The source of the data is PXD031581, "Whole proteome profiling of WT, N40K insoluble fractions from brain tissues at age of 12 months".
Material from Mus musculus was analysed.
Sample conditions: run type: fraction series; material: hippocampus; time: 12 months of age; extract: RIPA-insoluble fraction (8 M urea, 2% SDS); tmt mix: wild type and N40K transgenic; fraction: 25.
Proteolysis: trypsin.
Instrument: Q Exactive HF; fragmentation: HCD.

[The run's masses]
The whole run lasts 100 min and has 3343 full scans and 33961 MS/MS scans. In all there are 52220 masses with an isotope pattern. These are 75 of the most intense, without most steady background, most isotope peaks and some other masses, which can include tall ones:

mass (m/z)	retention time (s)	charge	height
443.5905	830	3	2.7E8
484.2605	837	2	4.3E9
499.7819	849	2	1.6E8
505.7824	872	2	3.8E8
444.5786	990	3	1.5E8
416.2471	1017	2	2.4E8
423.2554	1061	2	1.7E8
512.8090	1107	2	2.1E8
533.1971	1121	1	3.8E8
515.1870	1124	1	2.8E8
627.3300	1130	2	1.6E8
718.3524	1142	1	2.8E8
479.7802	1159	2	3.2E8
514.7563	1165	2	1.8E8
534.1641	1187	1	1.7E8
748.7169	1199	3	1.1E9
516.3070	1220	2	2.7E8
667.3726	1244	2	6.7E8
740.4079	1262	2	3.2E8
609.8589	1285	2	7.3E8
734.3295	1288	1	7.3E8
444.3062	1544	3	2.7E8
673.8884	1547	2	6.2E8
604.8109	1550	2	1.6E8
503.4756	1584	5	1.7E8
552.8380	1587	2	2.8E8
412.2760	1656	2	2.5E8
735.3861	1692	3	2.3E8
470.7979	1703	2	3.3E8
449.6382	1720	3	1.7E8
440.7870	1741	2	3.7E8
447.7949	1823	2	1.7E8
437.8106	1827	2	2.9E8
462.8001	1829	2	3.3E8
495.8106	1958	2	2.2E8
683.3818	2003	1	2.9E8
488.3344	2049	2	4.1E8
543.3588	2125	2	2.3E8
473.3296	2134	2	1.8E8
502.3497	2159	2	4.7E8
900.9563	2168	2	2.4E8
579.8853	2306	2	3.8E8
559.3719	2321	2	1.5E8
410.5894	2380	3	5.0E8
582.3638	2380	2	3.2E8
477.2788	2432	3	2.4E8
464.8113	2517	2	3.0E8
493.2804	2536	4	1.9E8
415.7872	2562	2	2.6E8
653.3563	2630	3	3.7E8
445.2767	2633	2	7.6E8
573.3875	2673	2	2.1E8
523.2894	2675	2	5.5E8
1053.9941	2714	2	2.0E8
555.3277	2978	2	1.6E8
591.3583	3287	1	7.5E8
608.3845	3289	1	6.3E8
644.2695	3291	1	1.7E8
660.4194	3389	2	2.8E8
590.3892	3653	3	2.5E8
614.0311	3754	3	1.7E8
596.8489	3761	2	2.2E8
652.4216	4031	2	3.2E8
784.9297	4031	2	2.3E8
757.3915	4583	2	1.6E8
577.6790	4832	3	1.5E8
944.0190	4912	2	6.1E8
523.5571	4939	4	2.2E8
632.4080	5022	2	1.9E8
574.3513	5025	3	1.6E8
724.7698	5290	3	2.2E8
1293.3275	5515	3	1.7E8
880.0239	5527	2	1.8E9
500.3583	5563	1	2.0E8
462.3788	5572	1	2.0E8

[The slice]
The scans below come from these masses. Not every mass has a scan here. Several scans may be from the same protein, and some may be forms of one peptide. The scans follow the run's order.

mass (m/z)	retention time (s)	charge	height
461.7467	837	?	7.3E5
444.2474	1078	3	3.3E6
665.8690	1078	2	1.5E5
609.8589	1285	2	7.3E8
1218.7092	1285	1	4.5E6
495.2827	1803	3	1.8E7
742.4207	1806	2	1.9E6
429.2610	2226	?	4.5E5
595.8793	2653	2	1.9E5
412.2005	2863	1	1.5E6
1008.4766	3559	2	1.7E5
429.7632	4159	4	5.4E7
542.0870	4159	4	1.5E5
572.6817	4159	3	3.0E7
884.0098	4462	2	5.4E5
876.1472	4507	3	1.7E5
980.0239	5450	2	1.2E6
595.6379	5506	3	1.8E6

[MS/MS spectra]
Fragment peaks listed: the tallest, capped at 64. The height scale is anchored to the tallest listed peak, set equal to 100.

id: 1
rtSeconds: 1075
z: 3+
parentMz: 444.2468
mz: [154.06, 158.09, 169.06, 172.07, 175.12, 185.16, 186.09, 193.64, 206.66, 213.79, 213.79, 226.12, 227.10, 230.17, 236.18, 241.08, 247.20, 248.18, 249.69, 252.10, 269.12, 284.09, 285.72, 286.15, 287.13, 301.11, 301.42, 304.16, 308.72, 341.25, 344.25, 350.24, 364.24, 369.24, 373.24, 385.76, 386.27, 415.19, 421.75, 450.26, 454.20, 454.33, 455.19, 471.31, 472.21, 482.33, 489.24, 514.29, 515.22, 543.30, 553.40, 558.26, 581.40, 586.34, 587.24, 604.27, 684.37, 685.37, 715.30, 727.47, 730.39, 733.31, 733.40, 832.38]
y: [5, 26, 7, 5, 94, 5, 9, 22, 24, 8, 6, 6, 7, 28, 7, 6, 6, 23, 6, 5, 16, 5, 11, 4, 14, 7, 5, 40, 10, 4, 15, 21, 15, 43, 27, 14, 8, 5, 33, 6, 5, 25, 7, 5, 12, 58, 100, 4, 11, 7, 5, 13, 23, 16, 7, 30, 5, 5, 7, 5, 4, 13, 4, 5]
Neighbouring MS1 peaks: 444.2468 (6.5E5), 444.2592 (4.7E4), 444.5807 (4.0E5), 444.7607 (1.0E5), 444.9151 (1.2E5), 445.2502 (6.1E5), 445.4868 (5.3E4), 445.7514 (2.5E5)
Interpretation: (tmt)-RIVEN(deam)GQER
How sure: high, 99%
From: DnaJ homolog subfamily B member 6 (Dnajb6, O54946) (or a close relative)
Peaks accounted for:
158.09 y1-NH3
175.12 y1
186.09 internal GQ
193.64 b1^2
230.17 whole tag
286.15 y2-H2O
287.13 y2-NH3
301.11 internal N(deam)GQ
304.16 y2
364.24 b4^2
386.27 b1
415.19 y3-NH3
421.75 b5^2
450.26 b6^2
472.21 y4-NH3
482.33 b2-NH3
489.24 y4
514.29 b7^2
581.40 b3-NH3
587.24 y5-NH3
604.27 y5
715.30 y6-H2O
727.47 b4
733.31 y6
832.38 y7

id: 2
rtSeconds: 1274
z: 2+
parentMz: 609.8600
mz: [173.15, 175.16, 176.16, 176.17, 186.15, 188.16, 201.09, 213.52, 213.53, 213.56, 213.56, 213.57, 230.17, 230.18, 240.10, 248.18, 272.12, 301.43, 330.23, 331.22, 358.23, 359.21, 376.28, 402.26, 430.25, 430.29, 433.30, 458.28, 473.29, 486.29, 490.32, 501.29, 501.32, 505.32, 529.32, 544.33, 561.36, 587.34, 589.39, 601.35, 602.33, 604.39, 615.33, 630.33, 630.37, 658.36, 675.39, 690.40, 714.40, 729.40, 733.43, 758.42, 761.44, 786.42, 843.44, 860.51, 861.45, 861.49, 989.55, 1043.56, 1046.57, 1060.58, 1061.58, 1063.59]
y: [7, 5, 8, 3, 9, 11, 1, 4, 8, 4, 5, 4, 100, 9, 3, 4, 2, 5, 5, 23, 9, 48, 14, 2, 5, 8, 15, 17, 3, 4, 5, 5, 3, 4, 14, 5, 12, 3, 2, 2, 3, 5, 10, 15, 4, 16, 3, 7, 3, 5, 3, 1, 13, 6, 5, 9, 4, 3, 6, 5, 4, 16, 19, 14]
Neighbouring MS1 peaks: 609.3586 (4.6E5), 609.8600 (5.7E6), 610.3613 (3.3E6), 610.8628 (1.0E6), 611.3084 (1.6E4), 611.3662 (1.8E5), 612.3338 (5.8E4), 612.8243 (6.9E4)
Interpretation: (tmt)-EVAEQGK(tmt)
How sure: high, 99%
From: Disks large homolog 4 (Dlg4, Q62108)
Peaks accounted for:
230.17 whole tag
331.22 a1
359.21 b1
376.28 y1
430.29 a2
433.30 y2
458.28 b2
501.32 a3
529.32 b3
544.33 y3-NH3
561.36 y3
601.35 precursor-NH3^2
630.37 a4
658.36 b4
690.40 y4
758.42 a5
761.44 y5
786.42 b5
843.44 b6
860.51 y6

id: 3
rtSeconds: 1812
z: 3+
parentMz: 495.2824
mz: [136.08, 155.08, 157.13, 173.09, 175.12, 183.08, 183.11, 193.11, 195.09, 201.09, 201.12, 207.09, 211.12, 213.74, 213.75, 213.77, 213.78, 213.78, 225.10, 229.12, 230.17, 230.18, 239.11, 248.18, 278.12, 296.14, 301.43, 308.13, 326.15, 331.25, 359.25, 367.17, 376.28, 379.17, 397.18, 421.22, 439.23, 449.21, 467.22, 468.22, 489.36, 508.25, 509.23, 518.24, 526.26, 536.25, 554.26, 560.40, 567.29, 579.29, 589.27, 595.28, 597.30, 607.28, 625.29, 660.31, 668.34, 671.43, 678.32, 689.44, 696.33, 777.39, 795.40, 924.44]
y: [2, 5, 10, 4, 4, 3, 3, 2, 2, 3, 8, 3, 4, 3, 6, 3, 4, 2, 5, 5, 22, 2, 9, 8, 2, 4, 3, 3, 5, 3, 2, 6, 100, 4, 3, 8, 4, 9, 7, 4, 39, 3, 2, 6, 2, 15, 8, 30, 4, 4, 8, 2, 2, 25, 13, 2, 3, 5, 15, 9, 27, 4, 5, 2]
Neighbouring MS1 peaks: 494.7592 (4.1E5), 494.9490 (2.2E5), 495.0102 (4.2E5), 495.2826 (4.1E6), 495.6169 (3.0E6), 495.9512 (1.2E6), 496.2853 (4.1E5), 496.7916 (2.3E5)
Interpretation: EVTHSAAVEALK(tmt)
How sure: high, 99%
From: Disks large homolog 4 (Dlg4, Q62108)
Peaks accounted for:
173.09 internal EA-CO
183.08 internal EA-H2O
201.09 internal EA
201.12 a2
207.09 internal HS-H2O
211.12 internal TH-CO
225.10 internal HS
229.12 b2
230.17 whole tag
239.11 internal TH
278.12 internal HSA-H2O
296.14 internal HSA
308.13 internal THS-H2O
326.15 internal THS
359.25 y1-NH3
367.17 internal HSAA
376.28 y1
397.18 internal THSA
439.23 a4
449.21 b4-H2O
467.22 b4
489.36 y2
526.26 a5
536.25 b5-H2O
554.26 b5
560.40 y3
597.30 a6
607.28 b6-H2O
625.29 b6
668.34 a7
671.43 y4-H2O
678.32 b7-H2O
689.44 y4
696.33 b7
777.39 b8-H2O
795.40 b8
924.44 b9

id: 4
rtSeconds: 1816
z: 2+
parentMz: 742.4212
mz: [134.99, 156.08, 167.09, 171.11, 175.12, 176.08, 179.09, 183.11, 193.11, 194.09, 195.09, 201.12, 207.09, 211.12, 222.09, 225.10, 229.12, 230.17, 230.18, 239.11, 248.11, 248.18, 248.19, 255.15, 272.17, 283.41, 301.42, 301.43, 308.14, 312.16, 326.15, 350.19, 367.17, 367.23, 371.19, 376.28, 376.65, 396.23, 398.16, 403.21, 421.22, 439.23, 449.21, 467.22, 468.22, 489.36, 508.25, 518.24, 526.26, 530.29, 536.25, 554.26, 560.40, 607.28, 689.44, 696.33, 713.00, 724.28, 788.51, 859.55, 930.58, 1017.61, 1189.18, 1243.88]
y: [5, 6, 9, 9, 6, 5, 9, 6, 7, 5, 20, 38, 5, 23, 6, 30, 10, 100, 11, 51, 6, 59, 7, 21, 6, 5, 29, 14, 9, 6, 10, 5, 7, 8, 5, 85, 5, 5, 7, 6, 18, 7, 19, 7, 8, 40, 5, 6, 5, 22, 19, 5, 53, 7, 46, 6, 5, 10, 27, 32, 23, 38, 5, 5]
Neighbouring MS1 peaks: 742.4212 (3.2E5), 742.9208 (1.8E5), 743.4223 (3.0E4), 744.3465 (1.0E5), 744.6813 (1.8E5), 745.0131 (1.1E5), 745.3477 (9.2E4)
Same neutral mass as scan 3, at another charge and at about the same time. Recurring here: scan 3's b2, b4, b5, b7, y1, y2, y3 and y4.
Interpretation: EVTHSAAVEALK(tmt)
How sure: high, 99%
From: Disks large homolog 4 (Dlg4, Q62108)
Peaks accounted for:
171.11 internal AV
201.12 a2
207.09 internal HS-H2O
211.12 internal TH-CO
225.10 internal HS
229.12 b2
230.17 whole tag
239.11 internal TH
308.14 internal THS-H2O
312.16 b3-H2O
326.15 internal THS
367.17 internal HSAA
371.19 internal AAVE
376.28 y1
439.23 a4
449.21 b4-H2O
467.22 b4
489.36 y2
526.26 a5
536.25 b5-H2O
554.26 b5
560.40 y3
607.28 b6-H2O
689.44 y4
696.33 b7
788.51 y5
859.55 y6
930.58 y7
1017.61 y8

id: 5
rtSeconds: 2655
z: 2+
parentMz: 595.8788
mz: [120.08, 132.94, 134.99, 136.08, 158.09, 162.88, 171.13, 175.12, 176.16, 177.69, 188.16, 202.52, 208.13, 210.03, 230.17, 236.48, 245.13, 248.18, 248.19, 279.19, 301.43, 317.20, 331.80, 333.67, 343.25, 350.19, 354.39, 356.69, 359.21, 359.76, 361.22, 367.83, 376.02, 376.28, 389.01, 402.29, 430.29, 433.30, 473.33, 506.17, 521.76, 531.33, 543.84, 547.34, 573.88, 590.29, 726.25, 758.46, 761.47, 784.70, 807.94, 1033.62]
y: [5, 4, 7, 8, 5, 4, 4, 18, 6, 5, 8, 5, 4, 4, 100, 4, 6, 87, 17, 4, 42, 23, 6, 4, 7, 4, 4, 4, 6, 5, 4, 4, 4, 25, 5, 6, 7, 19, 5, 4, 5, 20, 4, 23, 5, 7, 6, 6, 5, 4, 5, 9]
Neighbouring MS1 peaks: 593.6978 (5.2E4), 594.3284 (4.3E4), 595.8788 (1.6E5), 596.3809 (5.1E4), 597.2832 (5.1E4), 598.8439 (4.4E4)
Interpretation: (tmt)-SLTINGK(tmt)
How sure: high, 98%
From: a variant or close relative of DnaJ homolog subfamily B member 6 (Dnajb6, O54946)
Peaks accounted for:
230.17 whole tag
317.20 b1
376.28 y1
402.29 a2
430.29 b2
433.30 y2
531.33 b3
547.34 y3
758.46 b5
761.47 y5

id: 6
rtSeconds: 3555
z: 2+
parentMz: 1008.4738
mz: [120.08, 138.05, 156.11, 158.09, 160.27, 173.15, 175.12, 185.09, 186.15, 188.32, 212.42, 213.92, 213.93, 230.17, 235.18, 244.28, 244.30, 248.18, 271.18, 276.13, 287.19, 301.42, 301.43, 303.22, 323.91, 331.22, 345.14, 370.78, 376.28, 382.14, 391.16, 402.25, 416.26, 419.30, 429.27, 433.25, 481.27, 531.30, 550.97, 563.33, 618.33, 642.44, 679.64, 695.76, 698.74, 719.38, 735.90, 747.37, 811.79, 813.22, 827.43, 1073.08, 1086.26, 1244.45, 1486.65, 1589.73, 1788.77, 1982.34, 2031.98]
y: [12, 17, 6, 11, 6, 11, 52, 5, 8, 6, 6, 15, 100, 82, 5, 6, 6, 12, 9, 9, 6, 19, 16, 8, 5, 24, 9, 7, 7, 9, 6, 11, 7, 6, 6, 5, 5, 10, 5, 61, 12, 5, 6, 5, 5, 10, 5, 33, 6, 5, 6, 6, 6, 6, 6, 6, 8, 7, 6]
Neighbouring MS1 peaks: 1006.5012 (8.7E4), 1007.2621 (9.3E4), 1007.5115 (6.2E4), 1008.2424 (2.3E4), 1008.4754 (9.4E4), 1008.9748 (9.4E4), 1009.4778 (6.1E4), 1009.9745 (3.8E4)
Interpretation: (tmt)-TAESEMC(cam)ATQDFQLR
How sure: high, 99%
From: Mitochondria-eating protein (Spata18, Q0P557)
Peaks accounted for:
120.08 Imm-F
158.09 y1-NH3
175.12 y1
230.17 whole tag
271.18 y2-NH3
303.22 a1
331.22 b1
345.14 internal TQD
391.16 internal QDF
402.25 b2
416.26 y3
531.30 b3
563.33 y4
618.33 b4
719.38 a5
747.37 b5

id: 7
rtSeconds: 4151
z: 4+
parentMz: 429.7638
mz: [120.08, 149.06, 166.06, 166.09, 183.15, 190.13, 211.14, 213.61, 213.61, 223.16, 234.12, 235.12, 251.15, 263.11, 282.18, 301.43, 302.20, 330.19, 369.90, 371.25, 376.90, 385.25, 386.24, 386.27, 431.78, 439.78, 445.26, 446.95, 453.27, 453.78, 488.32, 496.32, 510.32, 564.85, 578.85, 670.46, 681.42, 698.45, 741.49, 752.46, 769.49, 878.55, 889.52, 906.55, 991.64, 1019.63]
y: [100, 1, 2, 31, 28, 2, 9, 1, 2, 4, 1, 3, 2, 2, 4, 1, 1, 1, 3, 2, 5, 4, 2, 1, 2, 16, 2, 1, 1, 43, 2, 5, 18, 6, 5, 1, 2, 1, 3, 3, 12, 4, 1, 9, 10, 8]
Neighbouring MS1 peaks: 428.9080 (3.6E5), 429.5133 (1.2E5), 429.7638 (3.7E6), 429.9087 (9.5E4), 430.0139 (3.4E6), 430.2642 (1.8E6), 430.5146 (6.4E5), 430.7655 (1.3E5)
Interpretation: (tmt)-RLQAAHLHPIAIF
How sure: high, 99%
From: Disks large homolog 4 (Dlg4, Q62108)
Peaks accounted for:
120.08 Imm-F
166.09 y1
183.15 internal PI-CO
211.14 internal PI
223.16 internal HL-CO
235.12 internal HP
251.15 internal HL
282.18 internal PIA
385.25 b5^2
386.24 b8^3
386.27 b1
445.26 b6-NH3^2
453.78 b6^2
510.32 b7^2
578.85 b8^2
670.46 a4
681.42 b4-NH3
698.45 b4
741.49 a5
752.46 b5-NH3
769.49 b5
878.55 a6
889.52 b6-NH3
906.55 b6
991.64 a7
1019.63 b7

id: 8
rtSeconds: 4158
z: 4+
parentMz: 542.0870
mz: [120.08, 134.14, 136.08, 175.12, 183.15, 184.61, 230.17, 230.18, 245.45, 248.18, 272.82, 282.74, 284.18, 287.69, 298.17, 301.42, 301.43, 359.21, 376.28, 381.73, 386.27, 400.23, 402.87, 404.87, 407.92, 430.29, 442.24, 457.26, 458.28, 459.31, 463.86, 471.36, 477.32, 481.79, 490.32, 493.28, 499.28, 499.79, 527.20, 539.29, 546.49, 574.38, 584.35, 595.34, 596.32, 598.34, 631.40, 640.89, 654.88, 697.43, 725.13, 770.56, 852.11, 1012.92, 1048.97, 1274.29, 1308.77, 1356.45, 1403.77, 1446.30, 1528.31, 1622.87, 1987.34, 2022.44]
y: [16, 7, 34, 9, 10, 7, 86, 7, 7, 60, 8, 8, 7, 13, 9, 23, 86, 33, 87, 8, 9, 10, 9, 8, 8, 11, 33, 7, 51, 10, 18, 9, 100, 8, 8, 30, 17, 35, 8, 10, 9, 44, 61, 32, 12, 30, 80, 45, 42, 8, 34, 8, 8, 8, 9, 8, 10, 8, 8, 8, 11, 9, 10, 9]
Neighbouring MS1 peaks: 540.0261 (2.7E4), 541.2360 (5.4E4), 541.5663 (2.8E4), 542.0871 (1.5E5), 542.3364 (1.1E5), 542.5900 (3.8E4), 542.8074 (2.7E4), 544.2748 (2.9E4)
Interpretation: (tmt)-EVHYARPIIILGPTK(tmt)
How sure: high, 99%
From: Disks large homolog 4 (Dlg4, Q62108)
Peaks accounted for:
136.08 Imm-Y
230.17 whole tag
287.69 y3^2
298.17 b3^2
359.21 b1
376.28 y1
430.29 a2
458.28 b2
459.31 y2-H2O
477.32 y2
493.28 b6^2
574.38 y3
595.34 b3
598.34 b8^2
631.40 y4
654.88 b9^2
1308.77 b9

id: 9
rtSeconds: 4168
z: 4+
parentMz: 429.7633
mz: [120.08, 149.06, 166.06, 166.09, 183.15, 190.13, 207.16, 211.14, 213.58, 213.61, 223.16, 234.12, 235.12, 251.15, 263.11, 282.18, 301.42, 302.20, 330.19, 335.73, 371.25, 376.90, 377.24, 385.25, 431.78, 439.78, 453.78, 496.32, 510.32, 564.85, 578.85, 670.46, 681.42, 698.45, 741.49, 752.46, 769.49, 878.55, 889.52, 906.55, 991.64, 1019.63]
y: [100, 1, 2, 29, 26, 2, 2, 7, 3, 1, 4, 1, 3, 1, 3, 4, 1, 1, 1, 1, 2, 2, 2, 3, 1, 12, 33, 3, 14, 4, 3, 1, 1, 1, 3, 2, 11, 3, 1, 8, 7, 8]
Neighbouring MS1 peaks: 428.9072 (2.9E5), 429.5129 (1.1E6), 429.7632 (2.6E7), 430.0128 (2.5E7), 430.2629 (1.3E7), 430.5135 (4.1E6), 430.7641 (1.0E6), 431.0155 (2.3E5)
Same precursor as scan 7 and at about the same time. Shared peaks include scan 7's b5, b5^2, b6, b6^2, b7, b7^2, b8^2 and y1.
Interpretation: (tmt)-RLQAAHLHPIAIF
How sure: high, 99%
From: Disks large homolog 4 (Dlg4, Q62108)
Peaks accounted for:
120.08 Imm-F
166.09 y1
183.15 internal PI-CO
211.14 internal PI
223.16 internal HL-CO
235.12 internal HP
251.15 internal HL
282.18 internal PIA
385.25 b5^2
453.78 b6^2
510.32 b7^2
578.85 b8^2
670.46 a4
681.42 b4-NH3
698.45 b4
741.49 a5
752.46 b5-NH3
769.49 b5
878.55 a6
889.52 b6-NH3
906.55 b6
991.64 a7
1019.63 b7

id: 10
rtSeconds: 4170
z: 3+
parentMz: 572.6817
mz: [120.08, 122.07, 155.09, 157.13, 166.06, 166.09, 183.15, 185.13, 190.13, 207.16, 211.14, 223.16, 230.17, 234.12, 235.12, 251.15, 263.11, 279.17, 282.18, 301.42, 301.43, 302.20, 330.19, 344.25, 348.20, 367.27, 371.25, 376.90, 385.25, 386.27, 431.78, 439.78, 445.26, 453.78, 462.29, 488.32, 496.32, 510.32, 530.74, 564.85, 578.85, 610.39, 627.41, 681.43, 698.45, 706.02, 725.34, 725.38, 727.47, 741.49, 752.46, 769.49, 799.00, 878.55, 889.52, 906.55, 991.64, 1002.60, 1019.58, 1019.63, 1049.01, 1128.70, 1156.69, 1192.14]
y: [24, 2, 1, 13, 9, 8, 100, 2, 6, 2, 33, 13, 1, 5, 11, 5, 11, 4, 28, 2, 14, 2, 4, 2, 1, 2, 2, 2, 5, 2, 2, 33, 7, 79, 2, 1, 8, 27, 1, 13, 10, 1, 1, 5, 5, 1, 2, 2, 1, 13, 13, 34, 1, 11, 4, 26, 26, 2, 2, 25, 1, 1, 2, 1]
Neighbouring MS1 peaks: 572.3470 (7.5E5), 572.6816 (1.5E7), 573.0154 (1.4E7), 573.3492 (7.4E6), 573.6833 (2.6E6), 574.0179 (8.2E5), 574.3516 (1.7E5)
Same neutral mass as scan 9, in a different charge state and at about the same time. Recurring here: that scan's b5, b5^2, b6, b6^2, b7, b7^2, b8^2 and y1.
Interpretation: (tmt)-RLQAAHLHPIAIF
How sure: high, 99%
From: Disks large homolog 4 (Dlg4, Q62108)
Peaks accounted for:
120.08 Imm-F
157.13 internal IA-CO
166.09 y1
183.15 internal PI-CO
185.13 internal IA
211.14 internal PI
223.16 internal HL-CO
230.17 whole tag
235.12 internal HP
251.15 internal HL
279.17 y2
282.18 internal PIA
348.20 internal LHP
385.25 b5^2
386.27 b1
445.26 b6-NH3^2
453.78 b6^2
510.32 b7^2
578.85 b8^2
610.39 b3-NH3
627.41 b3
681.43 b4-NH3
698.45 b4
741.49 a5
752.46 b5-NH3
769.49 b5
878.55 a6
889.52 b6-NH3
906.55 b6
991.64 a7
1002.60 b7-NH3
1019.63 b7
1128.70 a8
1156.69 b8

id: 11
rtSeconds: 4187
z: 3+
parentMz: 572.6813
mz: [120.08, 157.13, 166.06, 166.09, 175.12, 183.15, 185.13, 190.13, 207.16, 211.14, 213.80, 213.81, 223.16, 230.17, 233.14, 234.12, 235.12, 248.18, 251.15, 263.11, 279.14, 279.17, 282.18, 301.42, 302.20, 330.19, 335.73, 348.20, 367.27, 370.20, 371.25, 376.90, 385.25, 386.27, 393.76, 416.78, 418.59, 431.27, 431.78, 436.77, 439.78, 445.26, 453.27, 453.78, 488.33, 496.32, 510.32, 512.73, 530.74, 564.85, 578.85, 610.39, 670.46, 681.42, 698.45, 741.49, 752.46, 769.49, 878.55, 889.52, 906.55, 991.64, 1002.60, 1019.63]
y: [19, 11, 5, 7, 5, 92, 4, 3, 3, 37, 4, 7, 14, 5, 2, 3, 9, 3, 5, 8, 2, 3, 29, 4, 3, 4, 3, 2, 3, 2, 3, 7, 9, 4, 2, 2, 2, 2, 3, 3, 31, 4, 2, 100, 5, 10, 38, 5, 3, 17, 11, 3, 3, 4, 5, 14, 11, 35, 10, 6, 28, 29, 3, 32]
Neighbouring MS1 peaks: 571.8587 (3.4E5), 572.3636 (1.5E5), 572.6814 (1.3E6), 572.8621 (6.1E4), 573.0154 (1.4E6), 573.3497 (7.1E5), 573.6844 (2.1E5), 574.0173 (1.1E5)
The same precursor as scan 10 and at about the same time. The peaks in common include that scan's b5^2, b6, b6^2, b7, b7^2, b8^2, y1 and y2.
Interpretation: (tmt)-RLQAAHLHPIAIF
How sure: high, 99%
From: Disks large homolog 4 (Dlg4, Q62108)
Peaks accounted for:
120.08 Imm-F
157.13 internal IA-CO
166.09 y1
183.15 internal PI-CO
185.13 internal IA
211.14 internal PI
223.16 internal HL-CO
230.17 whole tag
235.12 internal HP
251.15 internal HL
279.17 y2
282.18 internal PIA
348.20 internal LHP
385.25 b5^2
386.27 b1
445.26 b6-NH3^2
453.78 b6^2
510.32 b7^2
578.85 b8^2
610.39 b3-NH3
670.46 a4
681.42 b4-NH3
698.45 b4
741.49 a5
752.46 b5-NH3
769.49 b5
878.55 a6
889.52 b6-NH3
906.55 b6
991.64 a7
1002.60 b7-NH3
1019.63 b7

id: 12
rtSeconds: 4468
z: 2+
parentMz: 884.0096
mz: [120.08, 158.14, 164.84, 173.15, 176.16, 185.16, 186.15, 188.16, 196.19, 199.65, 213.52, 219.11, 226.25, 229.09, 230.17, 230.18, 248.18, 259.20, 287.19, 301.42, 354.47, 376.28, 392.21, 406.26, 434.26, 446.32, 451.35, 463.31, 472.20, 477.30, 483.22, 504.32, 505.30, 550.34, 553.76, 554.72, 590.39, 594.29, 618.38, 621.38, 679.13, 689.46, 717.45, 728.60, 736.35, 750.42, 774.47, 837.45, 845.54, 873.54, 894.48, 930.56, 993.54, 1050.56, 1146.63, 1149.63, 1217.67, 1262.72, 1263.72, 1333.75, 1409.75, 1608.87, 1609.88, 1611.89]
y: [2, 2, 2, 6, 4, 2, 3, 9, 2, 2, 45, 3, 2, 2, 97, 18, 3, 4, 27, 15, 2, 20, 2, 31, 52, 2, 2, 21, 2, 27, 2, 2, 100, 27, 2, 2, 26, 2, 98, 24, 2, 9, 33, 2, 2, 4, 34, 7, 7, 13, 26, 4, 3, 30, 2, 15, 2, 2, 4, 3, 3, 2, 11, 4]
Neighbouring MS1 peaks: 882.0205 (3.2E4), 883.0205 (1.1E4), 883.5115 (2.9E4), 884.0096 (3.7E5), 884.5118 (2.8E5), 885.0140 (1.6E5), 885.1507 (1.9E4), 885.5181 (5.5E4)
Interpretation: (tmt)-GFALVGVGSEASSK(tmt)
How sure: high, 99%
From: Cleavage and polyadenylation specificity factor subunit 6 (Cpsf6, Q6NVF9)
Peaks accounted for:
120.08 Imm-F
219.11 internal FA
230.17 whole tag
259.20 a1
287.19 b1
376.28 y1
406.26 a2
434.26 b2
463.31 y2
477.30 a3
505.30 b3
550.34 y3
590.39 a4
618.38 b4
621.38 y4
689.46 a5
717.45 b5
750.42 y5
774.47 b6
837.45 y6
845.54 a7
873.54 b7
894.48 y7
930.56 b8
993.54 y8
1050.56 y9
1146.63 b10
1149.63 y10
1217.67 b11
1262.72 y11
1333.75 y12

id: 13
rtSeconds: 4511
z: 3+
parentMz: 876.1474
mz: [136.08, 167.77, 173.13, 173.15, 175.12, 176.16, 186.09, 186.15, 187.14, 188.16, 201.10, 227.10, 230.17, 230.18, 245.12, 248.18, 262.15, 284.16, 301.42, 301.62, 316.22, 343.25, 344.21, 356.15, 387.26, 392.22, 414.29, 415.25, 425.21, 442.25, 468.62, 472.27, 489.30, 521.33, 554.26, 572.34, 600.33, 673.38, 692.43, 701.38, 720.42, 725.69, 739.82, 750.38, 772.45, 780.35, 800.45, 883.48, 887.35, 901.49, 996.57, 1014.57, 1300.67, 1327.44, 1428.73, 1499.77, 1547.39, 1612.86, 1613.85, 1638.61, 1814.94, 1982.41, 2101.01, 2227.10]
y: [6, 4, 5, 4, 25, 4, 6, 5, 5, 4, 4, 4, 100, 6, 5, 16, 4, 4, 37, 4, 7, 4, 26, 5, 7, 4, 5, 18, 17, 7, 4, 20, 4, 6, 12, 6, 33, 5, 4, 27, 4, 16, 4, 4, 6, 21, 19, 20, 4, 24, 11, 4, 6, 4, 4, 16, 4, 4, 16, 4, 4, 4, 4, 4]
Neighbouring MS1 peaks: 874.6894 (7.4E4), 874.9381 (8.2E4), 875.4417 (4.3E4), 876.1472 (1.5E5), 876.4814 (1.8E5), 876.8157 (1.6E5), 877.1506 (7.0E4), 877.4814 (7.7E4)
Interpretation: (tmt)-NAGQTVTIIAQYK(tmt)PEEYSR
How sure: high, 99%
From: Disks large homolog 4 (Dlg4, Q62108)
Peaks accounted for:
136.08 Imm-Y
175.12 y1
186.09 internal GQ
227.10 internal PE
230.17 whole tag
245.12 y2-NH3
262.15 y2
316.22 a1
344.21 b1
356.15 internal PEE
387.26 a2
415.25 b2
425.21 y3
472.27 b3
521.33 internal YK(tmt)
554.26 y4
572.34 a4
600.33 b4
673.38 a5
701.38 b5
720.42 internal AQYK(tmt)
772.45 a6
780.35 y6
800.45 b6
883.48 b7-H2O
901.49 b7
996.57 b8-H2O
1014.57 b8
1300.67 y8
1428.73 y9
1499.77 y10
1612.86 y11

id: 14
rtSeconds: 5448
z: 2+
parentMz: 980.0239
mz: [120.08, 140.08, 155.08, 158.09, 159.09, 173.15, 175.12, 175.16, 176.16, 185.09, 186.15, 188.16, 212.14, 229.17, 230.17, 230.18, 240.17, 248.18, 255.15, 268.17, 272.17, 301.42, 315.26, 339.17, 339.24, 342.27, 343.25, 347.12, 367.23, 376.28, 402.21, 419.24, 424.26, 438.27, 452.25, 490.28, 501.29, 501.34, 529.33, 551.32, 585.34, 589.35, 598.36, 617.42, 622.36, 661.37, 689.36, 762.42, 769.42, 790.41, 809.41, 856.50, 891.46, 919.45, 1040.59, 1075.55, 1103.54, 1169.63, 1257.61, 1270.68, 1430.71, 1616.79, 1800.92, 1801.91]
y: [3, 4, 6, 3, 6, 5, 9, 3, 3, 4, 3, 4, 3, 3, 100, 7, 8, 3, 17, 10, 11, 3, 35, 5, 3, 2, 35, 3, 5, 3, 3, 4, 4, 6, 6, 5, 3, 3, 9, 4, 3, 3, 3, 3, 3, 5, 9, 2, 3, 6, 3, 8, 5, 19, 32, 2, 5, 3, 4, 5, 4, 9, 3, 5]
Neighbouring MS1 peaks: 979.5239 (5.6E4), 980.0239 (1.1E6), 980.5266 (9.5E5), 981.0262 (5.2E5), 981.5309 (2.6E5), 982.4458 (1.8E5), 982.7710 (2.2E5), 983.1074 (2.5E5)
Interpretation: (tmt)-IWC(cam)TEPSPGIVAFPR
How sure: high, 99%
From: BDNF/NT-3 growth factors receptor (Ntrk2, P15209)
Peaks accounted for:
120.08 Imm-F
155.08 internal PG
158.09 y1-NH3
159.09 Imm-W
175.12 y1
185.09 internal PS
230.17 whole tag
255.15 y2-NH3
268.17 internal PGI
272.17 y2
315.26 a1
339.17 internal PSPG
343.25 b1
347.12 internal WC(cam)
367.23 internal PGIV
402.21 y3-NH3
419.24 y3
438.27 internal PGIVA
452.25 internal PSPGI
490.28 y4
501.34 a2
529.33 b2
551.32 internal PSPGIV
585.34 internal PGIVAF
589.35 y5
661.37 a3
689.36 b3
762.42 a4
790.41 b4
856.50 y8
891.46 a5
919.45 b5
1040.59 y10
1075.55 a7
1103.54 b7
1169.63 y11
1257.61 b9
1270.68 y12
1430.71 y13
1616.79 y14

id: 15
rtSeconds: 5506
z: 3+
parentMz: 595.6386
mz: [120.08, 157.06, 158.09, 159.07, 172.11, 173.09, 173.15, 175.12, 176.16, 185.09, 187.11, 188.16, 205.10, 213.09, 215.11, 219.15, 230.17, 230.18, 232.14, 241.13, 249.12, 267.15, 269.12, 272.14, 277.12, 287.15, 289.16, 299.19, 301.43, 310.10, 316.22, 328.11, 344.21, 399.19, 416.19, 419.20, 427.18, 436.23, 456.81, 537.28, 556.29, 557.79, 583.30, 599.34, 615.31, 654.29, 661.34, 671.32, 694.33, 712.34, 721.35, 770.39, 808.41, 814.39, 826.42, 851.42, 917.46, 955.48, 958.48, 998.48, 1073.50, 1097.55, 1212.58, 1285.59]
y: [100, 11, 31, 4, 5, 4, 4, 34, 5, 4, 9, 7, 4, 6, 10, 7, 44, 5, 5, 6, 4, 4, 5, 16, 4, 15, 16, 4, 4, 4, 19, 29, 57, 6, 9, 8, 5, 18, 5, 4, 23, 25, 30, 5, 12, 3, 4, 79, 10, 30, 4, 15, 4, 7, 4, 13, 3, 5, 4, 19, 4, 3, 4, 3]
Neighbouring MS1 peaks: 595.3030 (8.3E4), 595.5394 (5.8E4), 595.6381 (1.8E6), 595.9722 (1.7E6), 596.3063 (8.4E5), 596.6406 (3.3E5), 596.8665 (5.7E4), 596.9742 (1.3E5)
Interpretation: (tmt)-NPDDVFREFFGGR
How sure: high, 99%
From: DnaJ homolog subfamily B member 6 (Dnajb6, O54946)
Peaks accounted for:
120.08 Imm-F
158.09 y1-NH3
175.12 y1
185.09 internal PD-CO
205.10 internal FG
213.09 internal PD
215.11 y2-NH3
230.17 whole tag
232.14 y2
249.12 internal EF-CO
272.14 y3-NH3
277.12 internal EF
289.16 y3
316.22 a1
328.11 internal PDD
344.21 b1
419.20 y4-NH3
427.18 internal PDDV
436.23 y4
537.28 b7^2
556.29 b3
557.79 y9^2
583.30 y5
615.31 y10^2
654.29 b4-NH3
671.32 b4
694.33 y6-H2O
712.34 y6
721.35 y12^2
770.39 b5
851.42 y7-NH3
917.46 b6
998.48 y8-NH3
1097.55 y9-NH3
1212.58 y10-NH3

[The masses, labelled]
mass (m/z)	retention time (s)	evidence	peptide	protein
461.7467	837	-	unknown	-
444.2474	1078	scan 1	(tmt)-RIVEN(deam)GQER	Dnajb6 (or a close relative)
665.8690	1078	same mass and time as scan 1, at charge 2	(tmt)-RIVEN(deam)GQER	Dnajb6 (or a close relative)
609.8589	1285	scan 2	(tmt)-EVAEQGK(tmt)	Dlg4
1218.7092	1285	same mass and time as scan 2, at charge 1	(tmt)-EVAEQGK(tmt)	Dlg4
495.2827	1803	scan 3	EVTHSAAVEALK(tmt)	Dlg4
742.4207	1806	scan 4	EVTHSAAVEALK(tmt)	Dlg4
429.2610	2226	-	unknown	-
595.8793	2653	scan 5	(tmt)-SLTINGK(tmt)	a variant or close relative of Dnajb6
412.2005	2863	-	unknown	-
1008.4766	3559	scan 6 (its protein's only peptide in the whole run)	(tmt)-TAESEMC(cam)ATQDFQLR	Spata18 (rests on one peptide)
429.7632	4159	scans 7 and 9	(tmt)-RLQAAHLHPIAIF	Dlg4
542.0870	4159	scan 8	(tmt)-EVHYARPIIILGPTK(tmt)	Dlg4
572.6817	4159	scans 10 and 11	(tmt)-RLQAAHLHPIAIF	Dlg4
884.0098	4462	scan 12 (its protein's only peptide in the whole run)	(tmt)-GFALVGVGSEASSK(tmt)	Cpsf6 (rests on one peptide)
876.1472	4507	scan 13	(tmt)-NAGQTVTIIAQYK(tmt)PEEYSR	Dlg4
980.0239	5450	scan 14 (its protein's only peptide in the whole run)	(tmt)-IWC(cam)TEPSPGIVAFPR	Ntrk2 (rests on one peptide)
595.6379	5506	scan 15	(tmt)-NPDDVFREFFGGR	Dnajb6

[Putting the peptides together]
- Scans 1, 5 and 15: 3 peptides of DnaJ homolog subfamily B member 6 (Dnajb6, O54946) or of its close relatives.
- Scans 2, 3, 4, 7, 8, 9, 10, 11 and 13: 5 peptides of Disks large homolog 4 (Dlg4, Q62108). These scans cover residues 127-138, 381-399, 530-544, 618-624 and 637-649 of its 724 residues.